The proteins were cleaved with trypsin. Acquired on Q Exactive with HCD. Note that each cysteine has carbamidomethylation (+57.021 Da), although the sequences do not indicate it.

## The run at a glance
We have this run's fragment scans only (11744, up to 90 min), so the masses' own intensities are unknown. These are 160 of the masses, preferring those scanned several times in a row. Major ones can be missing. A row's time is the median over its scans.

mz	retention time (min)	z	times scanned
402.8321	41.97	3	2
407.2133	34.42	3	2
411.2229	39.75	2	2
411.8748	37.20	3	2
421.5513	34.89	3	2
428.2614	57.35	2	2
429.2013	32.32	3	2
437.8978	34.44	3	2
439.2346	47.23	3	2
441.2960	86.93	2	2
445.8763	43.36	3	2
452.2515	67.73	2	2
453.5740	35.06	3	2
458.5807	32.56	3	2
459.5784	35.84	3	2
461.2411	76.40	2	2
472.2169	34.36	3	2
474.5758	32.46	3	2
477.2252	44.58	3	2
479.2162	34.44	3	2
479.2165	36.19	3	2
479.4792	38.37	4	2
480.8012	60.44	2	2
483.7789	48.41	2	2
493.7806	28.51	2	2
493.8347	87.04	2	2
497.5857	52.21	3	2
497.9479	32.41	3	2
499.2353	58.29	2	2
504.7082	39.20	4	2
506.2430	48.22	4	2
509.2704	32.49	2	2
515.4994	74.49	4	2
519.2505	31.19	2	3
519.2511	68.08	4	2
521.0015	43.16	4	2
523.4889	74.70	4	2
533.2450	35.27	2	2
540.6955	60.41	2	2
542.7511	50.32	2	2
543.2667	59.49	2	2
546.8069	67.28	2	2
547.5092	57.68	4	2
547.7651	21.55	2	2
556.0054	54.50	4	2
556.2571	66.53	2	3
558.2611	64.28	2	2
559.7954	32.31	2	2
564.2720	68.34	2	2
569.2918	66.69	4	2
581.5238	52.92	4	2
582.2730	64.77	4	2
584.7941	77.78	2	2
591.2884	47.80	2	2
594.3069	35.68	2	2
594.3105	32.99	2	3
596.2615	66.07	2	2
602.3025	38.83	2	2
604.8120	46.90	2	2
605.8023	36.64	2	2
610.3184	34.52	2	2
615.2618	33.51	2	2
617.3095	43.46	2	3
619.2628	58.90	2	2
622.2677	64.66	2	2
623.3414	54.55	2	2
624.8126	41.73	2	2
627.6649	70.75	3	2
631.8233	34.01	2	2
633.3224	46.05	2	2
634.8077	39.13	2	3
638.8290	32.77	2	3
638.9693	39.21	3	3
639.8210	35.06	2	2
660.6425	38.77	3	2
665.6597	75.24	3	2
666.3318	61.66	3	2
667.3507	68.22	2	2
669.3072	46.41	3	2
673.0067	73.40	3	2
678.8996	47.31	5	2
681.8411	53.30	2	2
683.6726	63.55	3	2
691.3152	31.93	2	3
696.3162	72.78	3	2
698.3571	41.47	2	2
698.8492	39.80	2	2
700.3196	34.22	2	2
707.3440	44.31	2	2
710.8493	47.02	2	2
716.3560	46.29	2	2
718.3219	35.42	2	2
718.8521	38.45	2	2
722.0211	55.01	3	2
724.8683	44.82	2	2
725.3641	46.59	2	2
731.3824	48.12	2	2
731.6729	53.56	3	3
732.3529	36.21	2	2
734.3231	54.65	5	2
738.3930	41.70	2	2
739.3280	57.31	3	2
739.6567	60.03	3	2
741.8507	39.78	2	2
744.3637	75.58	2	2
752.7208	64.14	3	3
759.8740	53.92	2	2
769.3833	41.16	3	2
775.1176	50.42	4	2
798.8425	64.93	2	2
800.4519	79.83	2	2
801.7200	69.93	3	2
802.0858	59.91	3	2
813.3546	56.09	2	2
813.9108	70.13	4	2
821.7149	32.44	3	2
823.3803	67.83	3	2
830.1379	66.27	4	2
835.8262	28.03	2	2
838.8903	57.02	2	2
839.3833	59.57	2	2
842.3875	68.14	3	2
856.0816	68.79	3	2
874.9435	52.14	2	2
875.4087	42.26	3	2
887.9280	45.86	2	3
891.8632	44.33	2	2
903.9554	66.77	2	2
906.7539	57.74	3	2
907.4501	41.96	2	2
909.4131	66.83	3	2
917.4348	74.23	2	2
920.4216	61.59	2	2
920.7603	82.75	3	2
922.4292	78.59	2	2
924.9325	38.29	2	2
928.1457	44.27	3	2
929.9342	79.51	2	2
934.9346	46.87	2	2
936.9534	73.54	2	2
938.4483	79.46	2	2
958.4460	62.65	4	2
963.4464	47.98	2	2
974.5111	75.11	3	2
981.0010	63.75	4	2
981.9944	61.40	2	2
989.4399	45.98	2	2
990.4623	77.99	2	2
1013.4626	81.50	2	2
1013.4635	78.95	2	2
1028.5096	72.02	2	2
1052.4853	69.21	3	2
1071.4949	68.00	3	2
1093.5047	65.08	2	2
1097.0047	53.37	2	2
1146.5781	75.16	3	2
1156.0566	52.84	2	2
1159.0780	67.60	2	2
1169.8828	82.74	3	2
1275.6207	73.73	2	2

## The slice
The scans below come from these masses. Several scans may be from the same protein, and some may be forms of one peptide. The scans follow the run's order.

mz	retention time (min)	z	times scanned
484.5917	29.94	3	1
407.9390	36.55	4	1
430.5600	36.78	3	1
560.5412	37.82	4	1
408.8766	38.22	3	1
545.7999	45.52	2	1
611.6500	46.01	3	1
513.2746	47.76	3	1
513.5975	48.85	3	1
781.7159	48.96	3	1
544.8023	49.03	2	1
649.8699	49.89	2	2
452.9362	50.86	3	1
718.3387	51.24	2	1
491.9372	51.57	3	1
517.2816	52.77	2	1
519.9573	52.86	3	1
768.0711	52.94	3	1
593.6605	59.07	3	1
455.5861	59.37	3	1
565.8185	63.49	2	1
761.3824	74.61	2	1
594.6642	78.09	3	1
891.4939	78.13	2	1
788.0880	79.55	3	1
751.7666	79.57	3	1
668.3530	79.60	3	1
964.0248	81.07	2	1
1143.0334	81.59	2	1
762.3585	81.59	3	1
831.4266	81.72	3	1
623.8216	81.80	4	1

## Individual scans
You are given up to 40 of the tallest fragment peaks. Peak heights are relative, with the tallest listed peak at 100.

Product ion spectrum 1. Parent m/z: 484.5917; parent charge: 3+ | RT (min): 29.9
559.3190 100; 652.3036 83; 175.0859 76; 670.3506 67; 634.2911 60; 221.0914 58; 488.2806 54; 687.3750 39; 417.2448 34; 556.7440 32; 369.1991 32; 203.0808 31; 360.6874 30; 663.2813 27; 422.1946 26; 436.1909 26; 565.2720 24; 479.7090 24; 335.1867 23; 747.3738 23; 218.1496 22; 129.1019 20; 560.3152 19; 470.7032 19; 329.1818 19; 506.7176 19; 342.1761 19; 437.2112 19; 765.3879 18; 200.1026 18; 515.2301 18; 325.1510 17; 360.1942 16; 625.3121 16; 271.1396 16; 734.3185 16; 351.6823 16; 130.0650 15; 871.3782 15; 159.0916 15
Candidate peptides:
#1 ALHDQSLQAAAQAK | 99%
Fragment ions:
y1-18 129.1019
QA internal 200.1026
y2 218.1496
QAA internal 271.1396
y3-17 329.1818
QAAA internal 342.1761
y4 417.2448
b4 437.2112
y5 488.2806
y6 559.3190
b5 565.2720
y12-18^2 625.3121
b6-18 634.2911
b6 652.3036
y7-17 670.3506
y7 687.3750
b7-18 747.3738
b7 765.3879

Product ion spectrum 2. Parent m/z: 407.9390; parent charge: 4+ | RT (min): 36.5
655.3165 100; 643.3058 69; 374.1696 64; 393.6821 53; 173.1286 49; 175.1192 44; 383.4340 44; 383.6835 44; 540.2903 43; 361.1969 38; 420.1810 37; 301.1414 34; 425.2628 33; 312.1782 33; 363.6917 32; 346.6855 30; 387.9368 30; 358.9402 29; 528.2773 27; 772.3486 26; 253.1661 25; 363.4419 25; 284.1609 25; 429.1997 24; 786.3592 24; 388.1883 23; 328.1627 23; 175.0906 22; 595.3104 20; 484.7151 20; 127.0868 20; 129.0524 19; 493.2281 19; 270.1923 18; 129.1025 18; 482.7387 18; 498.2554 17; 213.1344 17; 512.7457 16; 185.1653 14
Candidate peptides:
#1 LREEDEAMDDLHR | 99%
Fragment ions:
b2-17^2 127.0868
y1 175.1192
y3^2 213.1344
b2-17 253.1661
b2 270.1923
y2 312.1782
y5^2 328.1627
y6^2 393.6821
y3 425.2628
y7^2 429.1997
y8-18^2 484.7151
b4 528.2773
y4 540.2903
b5 643.3058
y5 655.3165
b6 772.3486
y6 786.3592

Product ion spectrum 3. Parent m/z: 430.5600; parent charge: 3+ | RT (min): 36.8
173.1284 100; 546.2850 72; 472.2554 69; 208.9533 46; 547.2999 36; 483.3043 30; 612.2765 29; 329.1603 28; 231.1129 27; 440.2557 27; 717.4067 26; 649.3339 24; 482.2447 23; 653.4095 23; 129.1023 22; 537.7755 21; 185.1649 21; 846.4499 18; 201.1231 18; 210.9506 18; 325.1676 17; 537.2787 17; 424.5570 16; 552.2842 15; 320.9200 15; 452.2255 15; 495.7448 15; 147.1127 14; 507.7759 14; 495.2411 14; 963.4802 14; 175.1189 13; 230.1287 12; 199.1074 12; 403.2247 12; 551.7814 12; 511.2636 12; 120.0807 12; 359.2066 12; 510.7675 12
Candidate peptides:
#1 QFAPEGIM[Oxidation]RPK | 90%
#2 QFAPEGIMRP[Oxidation]K | 5%
Fragment ions (top candidate):
imm. F 120.0807
y1-18 129.1023
y1 147.1127
b3-18 329.1603
y6^2 359.2066
p-18^3 424.5570
y8-64^2 440.2557
y8^2 472.2554
y4-64 483.3043
y9^2 507.7759
y4 547.2999
b6-18 612.2765
y6-64 653.4095
y6 717.4067
y7 846.4499

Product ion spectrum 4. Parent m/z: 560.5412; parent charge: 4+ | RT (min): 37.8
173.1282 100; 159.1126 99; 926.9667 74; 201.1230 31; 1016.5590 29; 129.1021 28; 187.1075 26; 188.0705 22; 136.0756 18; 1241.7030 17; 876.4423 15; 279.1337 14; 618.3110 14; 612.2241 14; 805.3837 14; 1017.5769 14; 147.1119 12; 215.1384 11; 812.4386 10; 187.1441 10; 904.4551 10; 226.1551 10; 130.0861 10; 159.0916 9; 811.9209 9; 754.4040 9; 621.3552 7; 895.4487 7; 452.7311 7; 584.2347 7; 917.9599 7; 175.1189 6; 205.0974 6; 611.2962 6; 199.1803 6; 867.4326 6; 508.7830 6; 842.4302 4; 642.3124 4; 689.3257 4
Candidate peptides:
#1 SVTVTEDEHPKPGTTVETLAK | 99%
Fragment ions:
y1-18 129.1021
y1-17 130.0861
y1 147.1119
a2 159.1126
b2 187.1075
TL-28 internal 187.1441
y2-17 201.1230
TL internal 215.1384
PK internal 226.1551
y10^2 508.7830
y17^3 618.3110
y12^2 621.3552
b13^2 689.3257
y14^2 754.4040
y15^2 811.9209
y16-18^2 867.4326
y16^2 876.4423
y17-18^2 917.9599
y17^2 926.9667
y10 1016.5590
y12 1241.7030

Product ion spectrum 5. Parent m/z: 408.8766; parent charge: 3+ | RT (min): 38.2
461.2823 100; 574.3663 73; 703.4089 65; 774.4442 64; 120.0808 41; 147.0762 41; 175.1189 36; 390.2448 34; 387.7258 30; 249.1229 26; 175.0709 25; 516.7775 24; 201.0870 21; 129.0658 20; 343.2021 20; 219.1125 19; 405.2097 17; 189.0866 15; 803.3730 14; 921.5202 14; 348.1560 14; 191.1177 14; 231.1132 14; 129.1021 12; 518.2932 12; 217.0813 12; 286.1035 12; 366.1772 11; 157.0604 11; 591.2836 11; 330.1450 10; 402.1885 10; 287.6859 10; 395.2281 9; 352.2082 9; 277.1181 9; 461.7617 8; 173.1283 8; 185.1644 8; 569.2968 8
Candidate peptides:
#1 SSEFAEIASKR | 90%
Fragment ions:
imm. F 120.0808
a2 147.0762
b2-18 157.0604
b2 175.0709
y1 175.1189
SE-28 internal 189.0866
FA-28 internal 191.1177
AE internal 201.0870
SE internal 217.0813
FA internal 219.1125
EF-28 internal 249.1229
EF internal 277.1181
b3-18 286.1035
y5^2 287.6859
EFA-18 internal 330.1450
y6-18^2 343.2021
EFA internal 348.1560
y6^2 352.2082
y7^2 387.7258
y3 390.2448
y4 461.2823
y9-18^2 516.7775
y10^2 569.2968
y5 574.3663
y6 703.4089
y7 774.4442
y8 921.5202

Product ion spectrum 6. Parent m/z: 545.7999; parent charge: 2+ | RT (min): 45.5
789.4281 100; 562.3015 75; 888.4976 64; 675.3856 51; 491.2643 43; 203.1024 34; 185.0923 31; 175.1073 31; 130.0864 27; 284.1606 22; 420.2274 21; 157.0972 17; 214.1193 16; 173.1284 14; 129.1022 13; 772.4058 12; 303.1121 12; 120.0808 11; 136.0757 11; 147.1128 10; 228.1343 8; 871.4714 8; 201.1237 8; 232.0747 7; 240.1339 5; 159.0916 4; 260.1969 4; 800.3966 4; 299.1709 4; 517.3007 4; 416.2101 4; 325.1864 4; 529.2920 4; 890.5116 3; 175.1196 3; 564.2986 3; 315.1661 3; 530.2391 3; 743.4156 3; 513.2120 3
Candidate peptides:
#1 TTVNLAACIK | 99%
Fragment ions:
y1-18 129.1022
y1-17 130.0864
y1 147.1128
TV-28 internal 173.1284
a2 175.1073
b2-18 185.0923
TV internal 201.1237
b2 203.1024
VN internal 214.1193
NL internal 228.1343
AC internal 232.0747
y2 260.1969
b3-18 284.1606
NLA internal 299.1709
AAC internal 303.1121
TVN internal 315.1661
b4 416.2101
y3 420.2274
y4 491.2643
y5 562.3015
y6 675.3856
y7-17 772.4058
y7 789.4281
y8-17 871.4714
y8 888.4976

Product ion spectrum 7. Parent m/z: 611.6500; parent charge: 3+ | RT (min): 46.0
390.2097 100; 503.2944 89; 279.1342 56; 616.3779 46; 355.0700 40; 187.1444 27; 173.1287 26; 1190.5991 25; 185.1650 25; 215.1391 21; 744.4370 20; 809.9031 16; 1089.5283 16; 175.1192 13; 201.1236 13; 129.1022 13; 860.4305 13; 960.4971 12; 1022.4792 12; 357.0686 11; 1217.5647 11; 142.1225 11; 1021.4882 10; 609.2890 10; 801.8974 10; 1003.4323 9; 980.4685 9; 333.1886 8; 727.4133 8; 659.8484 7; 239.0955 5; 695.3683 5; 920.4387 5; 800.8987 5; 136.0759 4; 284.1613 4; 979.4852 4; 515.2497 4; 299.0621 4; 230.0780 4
Candidate peptides:
#1 LTNDAKTESEQLLGSAR | 99%
Fragment ions:
y1 175.1192
a2 187.1444
b2 215.1391
ND internal 230.0780
y3 333.1886
y4 390.2097
y5 503.2944
b5 515.2497
b11^2 609.2890
y6 616.3779
y12^2 659.8484
y13^2 695.3683
y7-17 727.4133
y7 744.4370
y15-18^2 800.8987
y15^2 809.9031
y16^2 860.4305
y11 1190.5991
b11 1217.5647

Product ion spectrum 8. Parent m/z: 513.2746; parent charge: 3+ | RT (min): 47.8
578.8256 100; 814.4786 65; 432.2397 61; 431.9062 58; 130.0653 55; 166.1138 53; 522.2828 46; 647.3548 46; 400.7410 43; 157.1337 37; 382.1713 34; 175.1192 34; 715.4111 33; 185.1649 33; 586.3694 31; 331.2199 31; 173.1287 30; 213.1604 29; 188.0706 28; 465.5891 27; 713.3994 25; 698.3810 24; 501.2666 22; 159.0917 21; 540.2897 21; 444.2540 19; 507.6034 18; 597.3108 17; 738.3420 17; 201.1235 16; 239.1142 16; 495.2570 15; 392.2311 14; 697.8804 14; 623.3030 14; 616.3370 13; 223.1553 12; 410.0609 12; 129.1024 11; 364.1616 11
Candidate peptides:
#1 [Acetyl]-TTHIQDQILDRR | 99%
Fragment ions:
y2^2 166.1138
y1 175.1192
TH internal 239.1142
y2 331.2199
b3-18 364.1616
b3 382.1713
y6-17^2 392.2311
y6^2 400.7410
y10^3 431.9062
y10^3 iso1 432.2397
y11^3 465.5891
b4 495.2570
p-17^3 507.6034
y8^2 522.2828
y9^2 578.8256
y10^2 647.3548
y11^2 697.8804
y11^2 iso1 698.3810
b6 738.3420

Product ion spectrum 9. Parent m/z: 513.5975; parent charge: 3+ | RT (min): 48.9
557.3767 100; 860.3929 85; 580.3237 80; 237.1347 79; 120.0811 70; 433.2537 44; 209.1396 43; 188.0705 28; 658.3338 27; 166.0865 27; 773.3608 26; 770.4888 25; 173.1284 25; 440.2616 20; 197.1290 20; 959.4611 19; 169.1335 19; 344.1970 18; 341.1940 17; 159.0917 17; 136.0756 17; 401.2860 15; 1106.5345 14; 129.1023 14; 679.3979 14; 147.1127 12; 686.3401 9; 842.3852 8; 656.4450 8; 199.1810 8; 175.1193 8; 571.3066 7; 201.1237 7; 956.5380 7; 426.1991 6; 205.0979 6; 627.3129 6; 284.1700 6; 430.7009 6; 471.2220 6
Candidate peptides:
#1 HVPVFVSDSMVGHK | 99%
Fragment ions:
imm. F 120.0811
y1-18 129.1023
y1 147.1127
VP-28 internal 169.1335
VP internal 197.1290
a2 209.1396
b2 237.1347
y2 284.1700
y3 341.1940
PVF internal 344.1970
y8^2 430.7009
b4 433.2537
y4 440.2616
y5 571.3066
b5 580.3237
y6 658.3338
b6 679.3979
y7 773.3608
y8-18 842.3852
y8 860.3929
y9 959.4611
y10 1106.5345

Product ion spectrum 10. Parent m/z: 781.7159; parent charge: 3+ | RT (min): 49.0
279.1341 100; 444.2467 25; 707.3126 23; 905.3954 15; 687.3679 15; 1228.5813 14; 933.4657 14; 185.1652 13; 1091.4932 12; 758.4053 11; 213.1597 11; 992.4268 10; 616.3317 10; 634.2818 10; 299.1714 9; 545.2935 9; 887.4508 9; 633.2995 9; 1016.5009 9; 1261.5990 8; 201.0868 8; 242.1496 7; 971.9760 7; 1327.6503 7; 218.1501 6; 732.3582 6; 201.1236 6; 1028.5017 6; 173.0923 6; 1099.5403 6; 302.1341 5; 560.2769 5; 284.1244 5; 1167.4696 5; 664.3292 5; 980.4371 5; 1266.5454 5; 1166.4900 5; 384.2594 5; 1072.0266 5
Candidate peptides:
#1 AETVEQDRVAEVEEAAATPEAK | 99%
Fragment ions:
a2 173.0923
b2 201.0868
y2-17 201.1236
y2 218.1501
b3-18 284.1244
b3 302.1341
y4 444.2467
y5 545.2935
y6 616.3317
b12^2 664.3292
y7 687.3679
y8 758.4053
y9 887.4508
y18^2 971.9760
b9 1028.5017
y20^2 1072.0266
b10 1099.5403
b11 1228.5813
b12 1327.6503

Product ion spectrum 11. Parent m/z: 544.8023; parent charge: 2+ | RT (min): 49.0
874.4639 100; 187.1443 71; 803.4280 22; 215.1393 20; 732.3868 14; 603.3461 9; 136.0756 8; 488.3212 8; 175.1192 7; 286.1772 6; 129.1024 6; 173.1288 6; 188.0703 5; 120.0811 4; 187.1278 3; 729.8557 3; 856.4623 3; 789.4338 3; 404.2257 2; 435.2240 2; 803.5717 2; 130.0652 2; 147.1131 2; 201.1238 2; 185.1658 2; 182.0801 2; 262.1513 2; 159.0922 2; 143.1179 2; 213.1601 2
Candidate peptides:
#1 TIAAEDLISR | 99%
Fragment ions:
IS-28 internal 173.1288
y1 175.1192
a2 187.1443
IS internal 201.1238
b2 215.1393
y2 262.1513
b3 286.1772
y4 488.3212
y5 603.3461
y6 732.3868
y7 803.4280
y8 874.4639

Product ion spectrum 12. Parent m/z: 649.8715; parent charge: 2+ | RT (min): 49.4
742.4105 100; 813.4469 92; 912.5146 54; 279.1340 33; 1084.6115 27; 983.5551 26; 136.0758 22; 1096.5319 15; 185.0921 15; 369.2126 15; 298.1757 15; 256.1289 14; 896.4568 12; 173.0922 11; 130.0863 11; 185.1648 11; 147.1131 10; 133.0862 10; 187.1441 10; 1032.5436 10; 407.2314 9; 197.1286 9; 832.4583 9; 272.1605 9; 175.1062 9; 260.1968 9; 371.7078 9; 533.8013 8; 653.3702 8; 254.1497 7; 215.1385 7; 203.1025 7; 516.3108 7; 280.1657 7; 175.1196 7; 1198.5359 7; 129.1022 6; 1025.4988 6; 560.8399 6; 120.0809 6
Candidate peptides:
#1 LTTAVAPEVLER | 99%
Fragment ions:
TA internal 173.0922
TT-28 internal 175.1062
y1 175.1196
TT-18 internal 185.0921
a2 187.1441
b2-18 197.1286
TT internal 203.1025
b2 215.1385
TAV-18 internal 254.1497
TAV internal 272.1605
b3-18 298.1757
b4-18 369.2126
y6^2 371.7078
y7^2 407.2314
y4 516.3108
y10-18^2 533.8013
y6 742.4105
y7 813.4469
y8 912.5146
y9 983.5551
y10 1084.6115

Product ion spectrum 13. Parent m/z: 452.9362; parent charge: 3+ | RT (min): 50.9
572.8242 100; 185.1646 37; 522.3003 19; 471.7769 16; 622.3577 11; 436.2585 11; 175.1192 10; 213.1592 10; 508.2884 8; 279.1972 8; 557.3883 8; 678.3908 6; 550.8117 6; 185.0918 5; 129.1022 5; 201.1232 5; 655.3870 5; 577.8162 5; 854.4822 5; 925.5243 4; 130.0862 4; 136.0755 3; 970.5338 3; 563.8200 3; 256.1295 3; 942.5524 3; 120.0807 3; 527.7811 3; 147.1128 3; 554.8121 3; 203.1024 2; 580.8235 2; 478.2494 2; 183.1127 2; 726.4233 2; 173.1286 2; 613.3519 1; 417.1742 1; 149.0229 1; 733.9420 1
Candidate peptides:
#1 LVTTAGAADLLRR | 99%
Fragment ions:
VT-28 internal 173.1286
y1 175.1192
VT-18 internal 183.1127
TT-18 internal 185.0918
a2 185.1646
VT internal 201.1232
TT internal 203.1024
b2 213.1592
y4^2 279.1972
y8^2 436.2585
y9^2 471.7769
y10^2 522.3003
y4 557.3883
y11-18^2 563.8200
y11^2 572.8242
y12-18^2 613.3519
y12^2 622.3577
y5-17 655.3870
y6-17 726.4233
y8-17 854.4822
y9-17 925.5243
y9 942.5524

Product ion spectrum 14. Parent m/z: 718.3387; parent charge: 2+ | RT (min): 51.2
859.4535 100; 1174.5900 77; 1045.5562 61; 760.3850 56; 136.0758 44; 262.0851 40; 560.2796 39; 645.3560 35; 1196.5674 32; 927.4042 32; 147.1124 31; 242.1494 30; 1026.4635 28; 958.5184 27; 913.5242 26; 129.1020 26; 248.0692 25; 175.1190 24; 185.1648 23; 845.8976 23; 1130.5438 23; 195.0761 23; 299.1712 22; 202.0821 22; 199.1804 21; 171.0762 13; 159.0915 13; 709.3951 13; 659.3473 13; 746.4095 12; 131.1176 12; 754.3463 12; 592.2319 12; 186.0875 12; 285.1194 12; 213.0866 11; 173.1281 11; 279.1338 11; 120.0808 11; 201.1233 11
Candidate peptides:
#1 TCESVVDVEELR | 99%
Fragment ions:
y1 175.1190
b2 262.0851
y5 645.3560
y6 760.3850
y7 859.4535
y8 958.5184
y9 1045.5562
y10 1174.5900

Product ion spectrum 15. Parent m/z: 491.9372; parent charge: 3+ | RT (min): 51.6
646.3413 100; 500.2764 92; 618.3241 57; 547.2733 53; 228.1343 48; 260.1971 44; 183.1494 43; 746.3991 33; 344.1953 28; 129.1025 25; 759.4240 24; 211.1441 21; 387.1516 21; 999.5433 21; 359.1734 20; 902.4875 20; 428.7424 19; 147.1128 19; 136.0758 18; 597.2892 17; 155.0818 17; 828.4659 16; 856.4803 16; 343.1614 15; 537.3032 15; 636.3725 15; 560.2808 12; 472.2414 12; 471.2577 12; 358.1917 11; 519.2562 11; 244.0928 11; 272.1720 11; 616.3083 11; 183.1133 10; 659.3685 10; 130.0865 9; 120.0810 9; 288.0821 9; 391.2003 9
Candidate peptides:
#1 FKDAGVPIVGDDIK | 99%
Fragment ions:
imm. F 120.0810
y1-18 129.1025
y1-17 130.0865
y1 147.1128
PI-28 internal 183.1494
PI internal 211.1441
DAG internal 244.0928
y2 260.1971
GDD internal 288.0821
DAGV internal 343.1614
b7^2 358.1917
VGDD internal 387.1516
b3 391.2003
y8^2 428.7424
y4-18 472.2414
b5 519.2562
y5 547.2733
PIVGDD internal 597.2892
b6 618.3241
y6 646.3413
y7 759.4240
b8 828.4659
y8 856.4803
Likely co-fragmented peptide: LNMIPGVSCVKPR, charge 3, m/z 490.94; its peaks: b2 228.1343, y2 272.1720, b3 359.1734, y5 659.3685, y6 746.3991, y8 902.4875, y9 999.5433

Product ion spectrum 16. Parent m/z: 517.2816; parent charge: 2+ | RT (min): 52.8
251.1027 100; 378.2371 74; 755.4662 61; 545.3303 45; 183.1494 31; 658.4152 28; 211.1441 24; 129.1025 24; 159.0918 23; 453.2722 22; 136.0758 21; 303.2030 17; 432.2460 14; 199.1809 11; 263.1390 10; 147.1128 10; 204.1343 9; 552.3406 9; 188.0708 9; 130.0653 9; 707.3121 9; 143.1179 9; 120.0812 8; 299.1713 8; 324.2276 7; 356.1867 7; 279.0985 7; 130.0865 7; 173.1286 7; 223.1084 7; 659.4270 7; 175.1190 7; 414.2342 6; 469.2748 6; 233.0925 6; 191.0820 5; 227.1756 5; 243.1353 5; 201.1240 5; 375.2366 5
Candidate peptides:
#1 DYPLIEVGK | 99%
Fragment ions:
y1-18 129.1025
y1-17 130.0865
imm. Y 136.0758
y1 147.1128
PL-28 internal 183.1494
LI-28 internal 199.1809
y2 204.1343
PL internal 211.1441
LI internal 227.1756
IE internal 243.1353
a2 251.1027
b2 279.0985
y3 303.2030
PLI internal 324.2276
y7^2 378.2371
y4-18 414.2342
y4 432.2460
PLIE internal 453.2722
y5 545.3303
PLIEV internal 552.3406
y6 658.4152
y7 755.4662

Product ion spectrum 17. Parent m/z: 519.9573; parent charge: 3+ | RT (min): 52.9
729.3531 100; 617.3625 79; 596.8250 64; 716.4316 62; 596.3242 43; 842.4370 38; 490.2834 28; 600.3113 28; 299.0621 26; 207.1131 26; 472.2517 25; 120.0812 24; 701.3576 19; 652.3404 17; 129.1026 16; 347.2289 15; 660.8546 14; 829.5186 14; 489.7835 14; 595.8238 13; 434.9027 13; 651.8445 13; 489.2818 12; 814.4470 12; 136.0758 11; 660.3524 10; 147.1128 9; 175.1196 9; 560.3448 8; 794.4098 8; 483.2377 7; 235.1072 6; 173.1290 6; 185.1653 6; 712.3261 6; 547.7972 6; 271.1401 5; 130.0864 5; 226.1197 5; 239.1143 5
Candidate peptides:
#1 SRLDQELVGNVSLK | 99%
Fragment ions:
y1-18 129.1026
y1-17 130.0864
y1 147.1128
VGN internal 271.1401
y3 347.2289
b4 472.2517
y5 560.3448
b5 600.3113
y6 617.3625
a6 701.3576
b6-17 712.3261
y7 716.4316
b6 729.3531
a7 814.4470
y8 829.5186
b7 842.4370

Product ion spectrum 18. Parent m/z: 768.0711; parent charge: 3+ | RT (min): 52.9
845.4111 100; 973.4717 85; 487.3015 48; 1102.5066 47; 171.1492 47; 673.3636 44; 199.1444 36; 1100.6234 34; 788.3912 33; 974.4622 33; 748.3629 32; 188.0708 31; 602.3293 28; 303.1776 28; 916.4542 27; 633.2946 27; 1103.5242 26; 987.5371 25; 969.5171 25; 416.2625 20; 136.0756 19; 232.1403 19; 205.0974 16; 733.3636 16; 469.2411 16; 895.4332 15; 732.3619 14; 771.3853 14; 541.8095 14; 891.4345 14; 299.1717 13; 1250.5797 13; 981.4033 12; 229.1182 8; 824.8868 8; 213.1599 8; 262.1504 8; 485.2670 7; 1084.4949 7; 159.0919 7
Candidate peptides:
#1 VVITKDETTIVEGAGDADAIAGR with an M+1 precursor | 99%
Fragment ions:
a2 171.1492
b2 199.1444
VI internal 213.1599
VE internal 229.1182
y2 232.1403
y3 303.1776
y4 416.2625
b9-18^2 485.2670
y5 487.3015
b10-18^2 541.8095
y6 602.3293
y7 673.3636
y8 788.3912
y9 845.4111
y10 916.4542
b9-18 969.5171
y11 973.4717
b9 987.5371
y12-18 1084.4949
b10 1100.6234
y12 1102.5066

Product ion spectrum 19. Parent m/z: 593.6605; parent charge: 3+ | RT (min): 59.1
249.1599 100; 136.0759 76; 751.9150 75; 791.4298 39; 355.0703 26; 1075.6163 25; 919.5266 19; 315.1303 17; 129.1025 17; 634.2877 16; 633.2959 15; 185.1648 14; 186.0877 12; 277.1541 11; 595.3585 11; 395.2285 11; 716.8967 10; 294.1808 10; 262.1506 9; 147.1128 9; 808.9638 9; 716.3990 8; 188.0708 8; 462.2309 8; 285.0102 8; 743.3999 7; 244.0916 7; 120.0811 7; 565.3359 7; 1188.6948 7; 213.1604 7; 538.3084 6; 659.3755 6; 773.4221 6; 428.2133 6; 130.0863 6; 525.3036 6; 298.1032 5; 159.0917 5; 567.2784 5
Candidate peptides:
#1 YIANELGVKPEGITFK | 99%
Fragment ions:
imm. F 120.0811
y1-18 129.1025
y1-17 130.0863
imm. Y 136.0759
y1 147.1128
AN internal 186.0877
NE internal 244.0916
a2 249.1599
b2 277.1541
y2 294.1808
ANE internal 315.1303
y3 395.2285
IANE internal 428.2133
b4 462.2309
y10^2 538.3084
y5 565.3359
y12^2 659.3755
y13^2 716.3990
y13^2 iso1 716.8967
b14^2 743.3999
y14^2 751.9150
y7-18 773.4221
y7 791.4298
y8 919.5266
y10 1075.6163
y11 1188.6948

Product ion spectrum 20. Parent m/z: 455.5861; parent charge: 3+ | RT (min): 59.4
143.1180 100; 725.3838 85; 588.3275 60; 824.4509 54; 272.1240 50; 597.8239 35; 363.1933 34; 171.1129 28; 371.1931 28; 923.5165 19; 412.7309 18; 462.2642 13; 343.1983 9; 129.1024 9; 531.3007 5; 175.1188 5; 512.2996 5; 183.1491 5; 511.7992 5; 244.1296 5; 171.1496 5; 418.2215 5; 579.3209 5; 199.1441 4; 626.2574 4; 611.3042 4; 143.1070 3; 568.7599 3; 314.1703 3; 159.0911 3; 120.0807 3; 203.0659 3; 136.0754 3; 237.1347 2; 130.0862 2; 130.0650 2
Candidate peptides:
#1 AVGDVVVHGLGWR | 99%
Fragment ions:
a2 143.1180
imm. W 159.0911
b2 171.1129
VV-28 internal 171.1496
y1 175.1188
VV internal 199.1441
VH internal 237.1347
VGD internal 272.1240
DVV internal 314.1703
y6^2 363.1933
VGDV internal 371.1931
y7^2 412.7309
y3 418.2215
y8^2 462.2642
y9^2 511.7992
y9^2 iso1 512.2996
y4 531.3007
y5 588.3275
y11^2 597.8239
y6 725.3838
y7 824.4509
y8 923.5165

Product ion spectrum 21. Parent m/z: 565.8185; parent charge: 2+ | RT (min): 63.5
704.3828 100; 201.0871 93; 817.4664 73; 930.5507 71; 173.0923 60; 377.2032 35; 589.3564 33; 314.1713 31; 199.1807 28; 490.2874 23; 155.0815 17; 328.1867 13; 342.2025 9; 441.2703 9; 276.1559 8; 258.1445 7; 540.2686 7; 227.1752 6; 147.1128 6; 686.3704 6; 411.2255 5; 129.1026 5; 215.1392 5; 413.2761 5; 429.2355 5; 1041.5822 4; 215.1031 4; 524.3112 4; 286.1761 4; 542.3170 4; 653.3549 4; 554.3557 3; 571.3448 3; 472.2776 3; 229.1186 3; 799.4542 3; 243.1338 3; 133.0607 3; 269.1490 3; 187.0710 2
Candidate peptides:
#1 AELIDVLTEK | 99%
Fragment ions:
y1-18 129.1026
y1 147.1128
a2 173.0923
LI-28 internal 199.1807
b2 201.0871
DV internal 215.1031
LT internal 215.1392
LI internal 227.1752
ID internal 229.1186
EL internal 243.1338
y2-18 258.1445
y2 276.1559
a3 286.1761
b3 314.1713
IDV internal 328.1867
LID internal 342.2025
y3 377.2032
DVLT internal 429.2355
LIDV internal 441.2703
y4-18 472.2776
y4 490.2874
y5-18 571.3448
y5 589.3564
y6-18 686.3704
y6 704.3828
y7-18 799.4542
y7 817.4664
y8 930.5507
y9-18 1041.5822

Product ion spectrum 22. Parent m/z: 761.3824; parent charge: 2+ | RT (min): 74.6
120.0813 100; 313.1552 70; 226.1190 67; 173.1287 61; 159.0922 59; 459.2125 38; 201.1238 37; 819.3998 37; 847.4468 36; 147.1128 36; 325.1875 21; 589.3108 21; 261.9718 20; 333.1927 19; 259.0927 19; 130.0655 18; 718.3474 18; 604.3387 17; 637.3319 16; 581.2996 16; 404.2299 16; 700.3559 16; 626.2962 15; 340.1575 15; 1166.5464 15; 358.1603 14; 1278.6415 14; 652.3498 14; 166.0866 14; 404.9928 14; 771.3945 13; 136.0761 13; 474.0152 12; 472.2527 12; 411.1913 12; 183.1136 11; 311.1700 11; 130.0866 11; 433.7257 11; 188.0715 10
Candidate peptides:
#1 SIEEVAAANPQVFF | 99%
Fragment ions:
imm. F 120.0813
y1 166.0866
a2 173.1287
b2-18 183.1136
b2 201.1238
y2 313.1552
PQV internal 325.1875
EEV internal 358.1603
b4 459.2125
PQVF internal 472.2527
y5 637.3319
b7 700.3559
b8 771.3945

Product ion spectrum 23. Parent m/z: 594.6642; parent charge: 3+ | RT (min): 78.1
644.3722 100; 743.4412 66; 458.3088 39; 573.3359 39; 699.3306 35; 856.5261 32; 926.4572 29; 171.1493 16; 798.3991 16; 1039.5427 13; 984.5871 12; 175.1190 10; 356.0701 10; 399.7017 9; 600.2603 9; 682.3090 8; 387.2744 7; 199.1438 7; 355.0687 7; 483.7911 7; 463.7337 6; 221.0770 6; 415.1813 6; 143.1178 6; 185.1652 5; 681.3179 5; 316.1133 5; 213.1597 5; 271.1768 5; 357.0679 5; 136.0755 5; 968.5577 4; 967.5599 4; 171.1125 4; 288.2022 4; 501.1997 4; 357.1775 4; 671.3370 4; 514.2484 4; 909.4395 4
Candidate peptides:
#1 VVGQDEAVQLVADAVIR | 99%
Fragment ions:
AV-28 internal 143.1178
AV internal 171.1125
a2 171.1493
y1 175.1190
LV-28 internal 185.1652
b2 199.1438
LV internal 213.1597
y2-17 271.1768
y2 288.2022
DEA internal 316.1133
VADA internal 357.1775
y3 387.2744
DEAV internal 415.1813
y4 458.3088
y9-18^2 483.7911
y5 573.3359
y6 644.3722
a7 671.3370
b7-18 681.3179
b7-17 682.3090
b7 699.3306
y7 743.4412
b8 798.3991
y8 856.5261
b9-17 909.4395
b9 926.4572
y9-17 967.5599
y9-17 iso1 968.5577
y9 984.5871
b10 1039.5427

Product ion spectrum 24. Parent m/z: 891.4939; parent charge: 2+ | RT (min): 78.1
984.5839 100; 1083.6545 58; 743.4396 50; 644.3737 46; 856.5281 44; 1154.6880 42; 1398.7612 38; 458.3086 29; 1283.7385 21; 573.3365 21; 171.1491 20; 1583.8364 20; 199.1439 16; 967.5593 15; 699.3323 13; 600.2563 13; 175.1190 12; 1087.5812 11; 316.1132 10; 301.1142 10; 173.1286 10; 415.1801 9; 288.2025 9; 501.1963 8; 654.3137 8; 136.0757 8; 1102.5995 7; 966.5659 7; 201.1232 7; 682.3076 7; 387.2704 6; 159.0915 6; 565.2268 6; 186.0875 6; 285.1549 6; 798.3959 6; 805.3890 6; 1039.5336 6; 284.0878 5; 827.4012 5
Same neutral mass as scan 23, in a different charge state and at about the same time. Recurring here: scan 23's y2, y3, y4, y5, y6, y7, y8 and y9.
Candidate peptides:
#1 VVGQDEAVQLVADAVIR | 99%
Fragment ions:
a2 171.1491
y1 175.1190
GQ internal 186.0875
b2 199.1439
VGQ internal 285.1549
y2 288.2025
GQD internal 301.1142
DEA internal 316.1132
y3 387.2704
DEAV internal 415.1801
y4 458.3086
y5 573.3365
y6 644.3737
b7-17 682.3076
b7 699.3323
y7 743.4396
b8 798.3959
y8 856.5281
y9-18 966.5659
y9-17 967.5593
y9 984.5839
b10 1039.5336
y10 1083.6545
y11 1154.6880
y12 1283.7385
y13 1398.7612
y15 1583.8364

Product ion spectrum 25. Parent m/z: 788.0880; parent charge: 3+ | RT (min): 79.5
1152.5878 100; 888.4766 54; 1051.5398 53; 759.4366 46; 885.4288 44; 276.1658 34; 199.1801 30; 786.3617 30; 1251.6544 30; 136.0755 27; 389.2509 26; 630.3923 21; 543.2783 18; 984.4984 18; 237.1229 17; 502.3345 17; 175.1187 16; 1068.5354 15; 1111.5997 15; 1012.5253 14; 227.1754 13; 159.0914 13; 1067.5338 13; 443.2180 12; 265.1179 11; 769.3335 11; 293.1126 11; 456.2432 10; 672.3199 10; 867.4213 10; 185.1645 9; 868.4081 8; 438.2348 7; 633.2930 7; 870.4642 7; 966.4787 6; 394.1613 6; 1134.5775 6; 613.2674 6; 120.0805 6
Candidate peptides:
#1 LLPGTSLSENVVTYEEQILTR | 99%
Fragment ions:
imm. Y 136.0755
y1 175.1187
a2 199.1801
b2 227.1754
TY-28 internal 237.1229
TY internal 265.1179
y2 276.1658
YE internal 293.1126
y3 389.2509
TYE internal 394.1613
PGTSL internal 456.2432
y4 502.3345
PGTSLS internal 543.2783
y5 630.3923
y6 759.4366
y7-18 870.4642
y7 888.4766
b10 1012.5253
y8 1051.5398
y19^2 1068.5354
b11 1111.5997
y9-18 1134.5775
y9 1152.5878
y10 1251.6544

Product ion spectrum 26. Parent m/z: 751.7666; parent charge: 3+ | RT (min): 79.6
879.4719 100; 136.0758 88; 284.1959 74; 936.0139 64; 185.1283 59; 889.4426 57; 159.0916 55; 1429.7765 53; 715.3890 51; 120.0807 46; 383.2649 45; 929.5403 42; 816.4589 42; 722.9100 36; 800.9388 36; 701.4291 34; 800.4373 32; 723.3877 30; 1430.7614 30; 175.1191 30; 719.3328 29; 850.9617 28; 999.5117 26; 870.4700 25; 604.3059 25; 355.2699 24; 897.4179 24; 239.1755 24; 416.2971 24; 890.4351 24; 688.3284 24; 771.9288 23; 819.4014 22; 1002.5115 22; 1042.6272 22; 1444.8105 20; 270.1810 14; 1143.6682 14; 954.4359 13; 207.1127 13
Candidate peptides:
#1 LAVVIGTGLGGGDTLIDAVDKLR | 99%
Fragment ions:
y1 175.1191
b2 185.1283
AVV internal 270.1810
b3 284.1959
a4 355.2699
b4 383.2649
y3 416.2971
y6 701.4291
y14^2 715.3890
y15^2 771.9288
y16^2 800.4373
y16^2 iso1 800.9388
y7 816.4589
y17^2 850.9617
y18-18^2 870.4700
y18^2 879.4719
y8 929.5403
y19^2 936.0139
y9 1042.6272
y10 1143.6682

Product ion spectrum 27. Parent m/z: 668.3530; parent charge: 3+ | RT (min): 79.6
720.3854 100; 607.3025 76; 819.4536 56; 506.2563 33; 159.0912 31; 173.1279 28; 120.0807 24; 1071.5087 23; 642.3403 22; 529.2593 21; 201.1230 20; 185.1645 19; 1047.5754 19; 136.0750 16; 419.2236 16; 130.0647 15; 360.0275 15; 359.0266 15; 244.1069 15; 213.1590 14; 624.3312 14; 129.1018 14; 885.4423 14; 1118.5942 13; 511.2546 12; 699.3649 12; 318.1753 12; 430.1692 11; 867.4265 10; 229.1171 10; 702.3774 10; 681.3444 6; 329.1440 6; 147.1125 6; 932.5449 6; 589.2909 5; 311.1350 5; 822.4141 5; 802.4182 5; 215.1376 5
Candidate peptides:
#1 TVEQAIGWADIVITSTGNK | 99%
Fragment ions:
y1-18 129.1018
y1 147.1125
imm. W 159.0912
a2 173.1279
IV-28 internal 185.1645
b2 201.1230
IV internal 213.1590
IT internal 215.1376
VE internal 229.1171
GW internal 244.1069
EQA-18 internal 311.1350
y3 318.1753
EQA internal 329.1440
y4 419.2236
GWAD internal 430.1692
y5 506.2563
b5-18 511.2546
b5 529.2593
y6-18 589.2909
y6 607.3025
b6-18 624.3312
b6 642.3403
b7 699.3649
y7-18 702.3774
y7 720.3854
y8 819.4536
b8-18 867.4265
b8 885.4423
y9 932.5449
b10 1071.5087
y11 1118.5942

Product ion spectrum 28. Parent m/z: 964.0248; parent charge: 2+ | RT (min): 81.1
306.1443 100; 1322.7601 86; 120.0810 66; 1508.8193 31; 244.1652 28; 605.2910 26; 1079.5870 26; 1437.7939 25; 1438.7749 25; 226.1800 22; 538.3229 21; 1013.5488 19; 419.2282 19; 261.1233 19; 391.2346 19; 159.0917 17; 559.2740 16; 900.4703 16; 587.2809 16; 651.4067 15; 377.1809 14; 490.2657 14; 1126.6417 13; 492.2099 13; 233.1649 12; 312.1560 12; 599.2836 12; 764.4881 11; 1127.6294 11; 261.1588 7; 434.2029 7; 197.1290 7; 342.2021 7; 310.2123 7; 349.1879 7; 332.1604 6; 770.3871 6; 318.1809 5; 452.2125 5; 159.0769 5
Candidate peptides:
#1 TGFIADPVILDLIEADPK | 99%
Fragment ions:
imm. F 120.0810
b2 159.0769
PV internal 197.1290
FI-28 internal 233.1649
y2 244.1652
FI internal 261.1588
b3 306.1443
PVI internal 310.2123
DPV internal 312.1560
GFI internal 318.1809
ILD internal 342.2021
a4 391.2346
b4 419.2282
b5 490.2657
PVILD internal 538.3229
y5 559.2740
b6-18 587.2809
b6 605.2910
PVILDL internal 651.4067
y8 900.4703
y9 1013.5488
y10 1126.6417
y12 1322.7601
y13 1437.7939
y14 1508.8193

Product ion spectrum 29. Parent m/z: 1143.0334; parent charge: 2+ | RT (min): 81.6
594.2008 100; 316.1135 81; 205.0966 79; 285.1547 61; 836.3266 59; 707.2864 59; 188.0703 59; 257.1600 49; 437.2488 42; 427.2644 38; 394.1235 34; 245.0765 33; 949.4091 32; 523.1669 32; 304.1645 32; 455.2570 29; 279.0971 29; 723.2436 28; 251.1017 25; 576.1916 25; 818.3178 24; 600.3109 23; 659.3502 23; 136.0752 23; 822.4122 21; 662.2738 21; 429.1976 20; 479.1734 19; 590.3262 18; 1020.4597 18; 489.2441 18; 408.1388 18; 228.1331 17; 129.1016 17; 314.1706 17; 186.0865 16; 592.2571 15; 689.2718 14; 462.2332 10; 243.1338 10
Candidate peptides:
#1 DYDEAIEIANDTLYGLGAGVW | 99%
Fragment ions:
imm. Y 136.0752
AN internal 186.0865
y1 205.0966
GLG internal 228.1331
IE internal 243.1338
DE internal 245.0765
a2 251.1017
b2 279.0971
GAGV internal 285.1547
y2 304.1645
EAI internal 314.1706
DEA internal 316.1135
b3 394.1235
YDE internal 408.1388
DEAI internal 429.1976
YDEA internal 479.1734
y5 489.2441
b4 523.1669
b5-18 576.1916
b5 594.2008
y7 659.3502
b6-18 689.2718
b6 707.2864
b7-18 818.3178
y8 822.4122
b7 836.3266
b8 949.4091

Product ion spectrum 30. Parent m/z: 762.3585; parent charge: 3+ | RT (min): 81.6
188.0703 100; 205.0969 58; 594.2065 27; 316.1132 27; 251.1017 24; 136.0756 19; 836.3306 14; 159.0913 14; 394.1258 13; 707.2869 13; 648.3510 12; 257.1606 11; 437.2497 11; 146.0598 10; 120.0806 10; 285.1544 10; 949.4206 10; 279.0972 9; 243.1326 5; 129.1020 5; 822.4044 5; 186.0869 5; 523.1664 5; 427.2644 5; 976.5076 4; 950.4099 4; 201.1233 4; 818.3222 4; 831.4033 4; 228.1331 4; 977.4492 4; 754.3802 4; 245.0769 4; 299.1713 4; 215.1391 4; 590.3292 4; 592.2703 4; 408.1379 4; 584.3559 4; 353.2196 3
Same neutral mass as scan 29, in a different charge state and at about the same time. Shared peaks include scan 29's b2, b3, b4, b5, b6, b7, b8 and y1.
Candidate peptides:
#1 DYDEAIEIANDTLYGLGAGVW | 90%
Fragment ions:
imm. Y 136.0756
imm. W 159.0913
AN internal 186.0869
y1 205.0969
TL internal 215.1391
GLG internal 228.1331
IE internal 243.1326
DE internal 245.0769
a2 251.1017
b2 279.0972
GAGV internal 285.1544
IAN internal 299.1713
DEA internal 316.1132
b3 394.1258
YDE internal 408.1379
b4 523.1664
b5 594.2065
b6 707.2869
b7-18 818.3222
b7 836.3306
b8 949.4206

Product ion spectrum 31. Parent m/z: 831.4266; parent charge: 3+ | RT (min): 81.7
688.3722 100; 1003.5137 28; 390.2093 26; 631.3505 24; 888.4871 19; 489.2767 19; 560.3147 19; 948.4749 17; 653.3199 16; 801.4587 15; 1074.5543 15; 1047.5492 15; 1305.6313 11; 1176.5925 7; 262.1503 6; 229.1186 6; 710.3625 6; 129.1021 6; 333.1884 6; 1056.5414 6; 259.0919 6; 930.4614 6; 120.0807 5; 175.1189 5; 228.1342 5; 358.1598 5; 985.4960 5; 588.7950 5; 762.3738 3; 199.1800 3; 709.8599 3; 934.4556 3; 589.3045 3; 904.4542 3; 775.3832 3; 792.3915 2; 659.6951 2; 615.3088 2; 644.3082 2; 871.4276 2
Candidate peptides:
#1 GVGSADKFSVVEELADSLGAAVGASR | 99%
Fragment ions:
imm. F 120.0807
a2 129.1021
y1 175.1189
AVG internal 228.1342
VE internal 229.1186
EE internal 259.0919
y2 262.1503
y3 333.1884
VEE internal 358.1598
y4 390.2093
y5 489.2767
y6 560.3147
b12^2 588.7950
b7 615.3088
y7 631.3505
b13-18^2 644.3082
b13^2 653.3199
y8 688.3722
b14^2 709.8599
b8 762.3738
y9 801.4587
y10 888.4871
b10-18 930.4614
b10 948.4749
y11-18 985.4960
y11 1003.5137
b11 1047.5492
y12-18 1056.5414
y12 1074.5543
b12 1176.5925
b13 1305.6313

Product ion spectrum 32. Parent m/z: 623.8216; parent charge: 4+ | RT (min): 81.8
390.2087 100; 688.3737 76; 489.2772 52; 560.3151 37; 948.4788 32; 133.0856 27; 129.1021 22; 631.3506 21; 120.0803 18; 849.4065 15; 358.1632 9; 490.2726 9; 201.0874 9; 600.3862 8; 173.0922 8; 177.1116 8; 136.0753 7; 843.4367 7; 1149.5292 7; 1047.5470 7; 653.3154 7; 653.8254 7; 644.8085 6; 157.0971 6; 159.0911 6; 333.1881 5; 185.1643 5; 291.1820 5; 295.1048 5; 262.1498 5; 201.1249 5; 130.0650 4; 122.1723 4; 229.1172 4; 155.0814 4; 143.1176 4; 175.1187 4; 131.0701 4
Same neutral mass as scan 31, at another charge and at about the same time. Recurring here: that scan's y1, y2, y3, y4, y5, y6, y7 and y8.
Candidate peptides:
#1 GVGSADKFSVVEELADSLGAAVGASR | 99%
Fragment ions:
imm. F 120.0803
a2 129.1021
b2 157.0971
y1 175.1187
SL internal 201.1249
VE internal 229.1172
y2 262.1498
y3 333.1881
VEE internal 358.1632
y4 390.2087
y5 489.2772
y6 560.3151
y7 631.3506
b13-17^2 644.8085
b13^2 653.3154
y8 688.3737
b9 849.4065
b10 948.4788
b11 1047.5470

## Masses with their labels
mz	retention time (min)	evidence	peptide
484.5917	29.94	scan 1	ALHDQSLQAAAQAK
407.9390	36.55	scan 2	LREEDEAMDDLHR
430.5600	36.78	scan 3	QFAPEGIM[Oxidation]RPK (site uncertain)
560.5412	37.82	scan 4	SVTVTEDEHPKPGTTVETLAK
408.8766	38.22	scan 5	SSEFAEIASKR
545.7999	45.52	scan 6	TTVNLAACIK
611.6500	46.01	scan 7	LTNDAKTESEQLLGSAR
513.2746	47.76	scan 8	[Acetyl]-TTHIQDQILDRR
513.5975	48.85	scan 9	HVPVFVSDSMVGHK
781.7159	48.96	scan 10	AETVEQDRVAEVEEAAATPEAK
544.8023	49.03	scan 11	TIAAEDLISR
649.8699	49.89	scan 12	LTTAVAPEVLER
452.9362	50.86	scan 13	LVTTAGAADLLRR
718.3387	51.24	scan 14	TCESVVDVEELR
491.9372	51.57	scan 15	FKDAGVPIVGDDIK
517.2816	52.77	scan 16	DYPLIEVGK
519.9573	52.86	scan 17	SRLDQELVGNVSLK
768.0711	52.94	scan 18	VVITKDETTIVEGAGDADAIAGR with an M+1 precursor
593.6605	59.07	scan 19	YIANELGVKPEGITFK
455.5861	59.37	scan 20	AVGDVVVHGLGWR
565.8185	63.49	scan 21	AELIDVLTEK
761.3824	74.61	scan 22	SIEEVAAANPQVFF
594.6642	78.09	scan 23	VVGQDEAVQLVADAVIR
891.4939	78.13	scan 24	VVGQDEAVQLVADAVIR
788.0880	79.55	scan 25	LLPGTSLSENVVTYEEQILTR
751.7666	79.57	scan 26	LAVVIGTGLGGGDTLIDAVDKLR
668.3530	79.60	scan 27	TVEQAIGWADIVITSTGNK
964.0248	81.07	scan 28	TGFIADPVILDLIEADPK
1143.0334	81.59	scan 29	DYDEAIEIANDTLYGLGAGVW
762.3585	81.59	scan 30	DYDEAIEIANDTLYGLGAGVW
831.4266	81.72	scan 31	GVGSADKFSVVEELADSLGAAVGASR
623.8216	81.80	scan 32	GVGSADKFSVVEELADSLGAAVGASR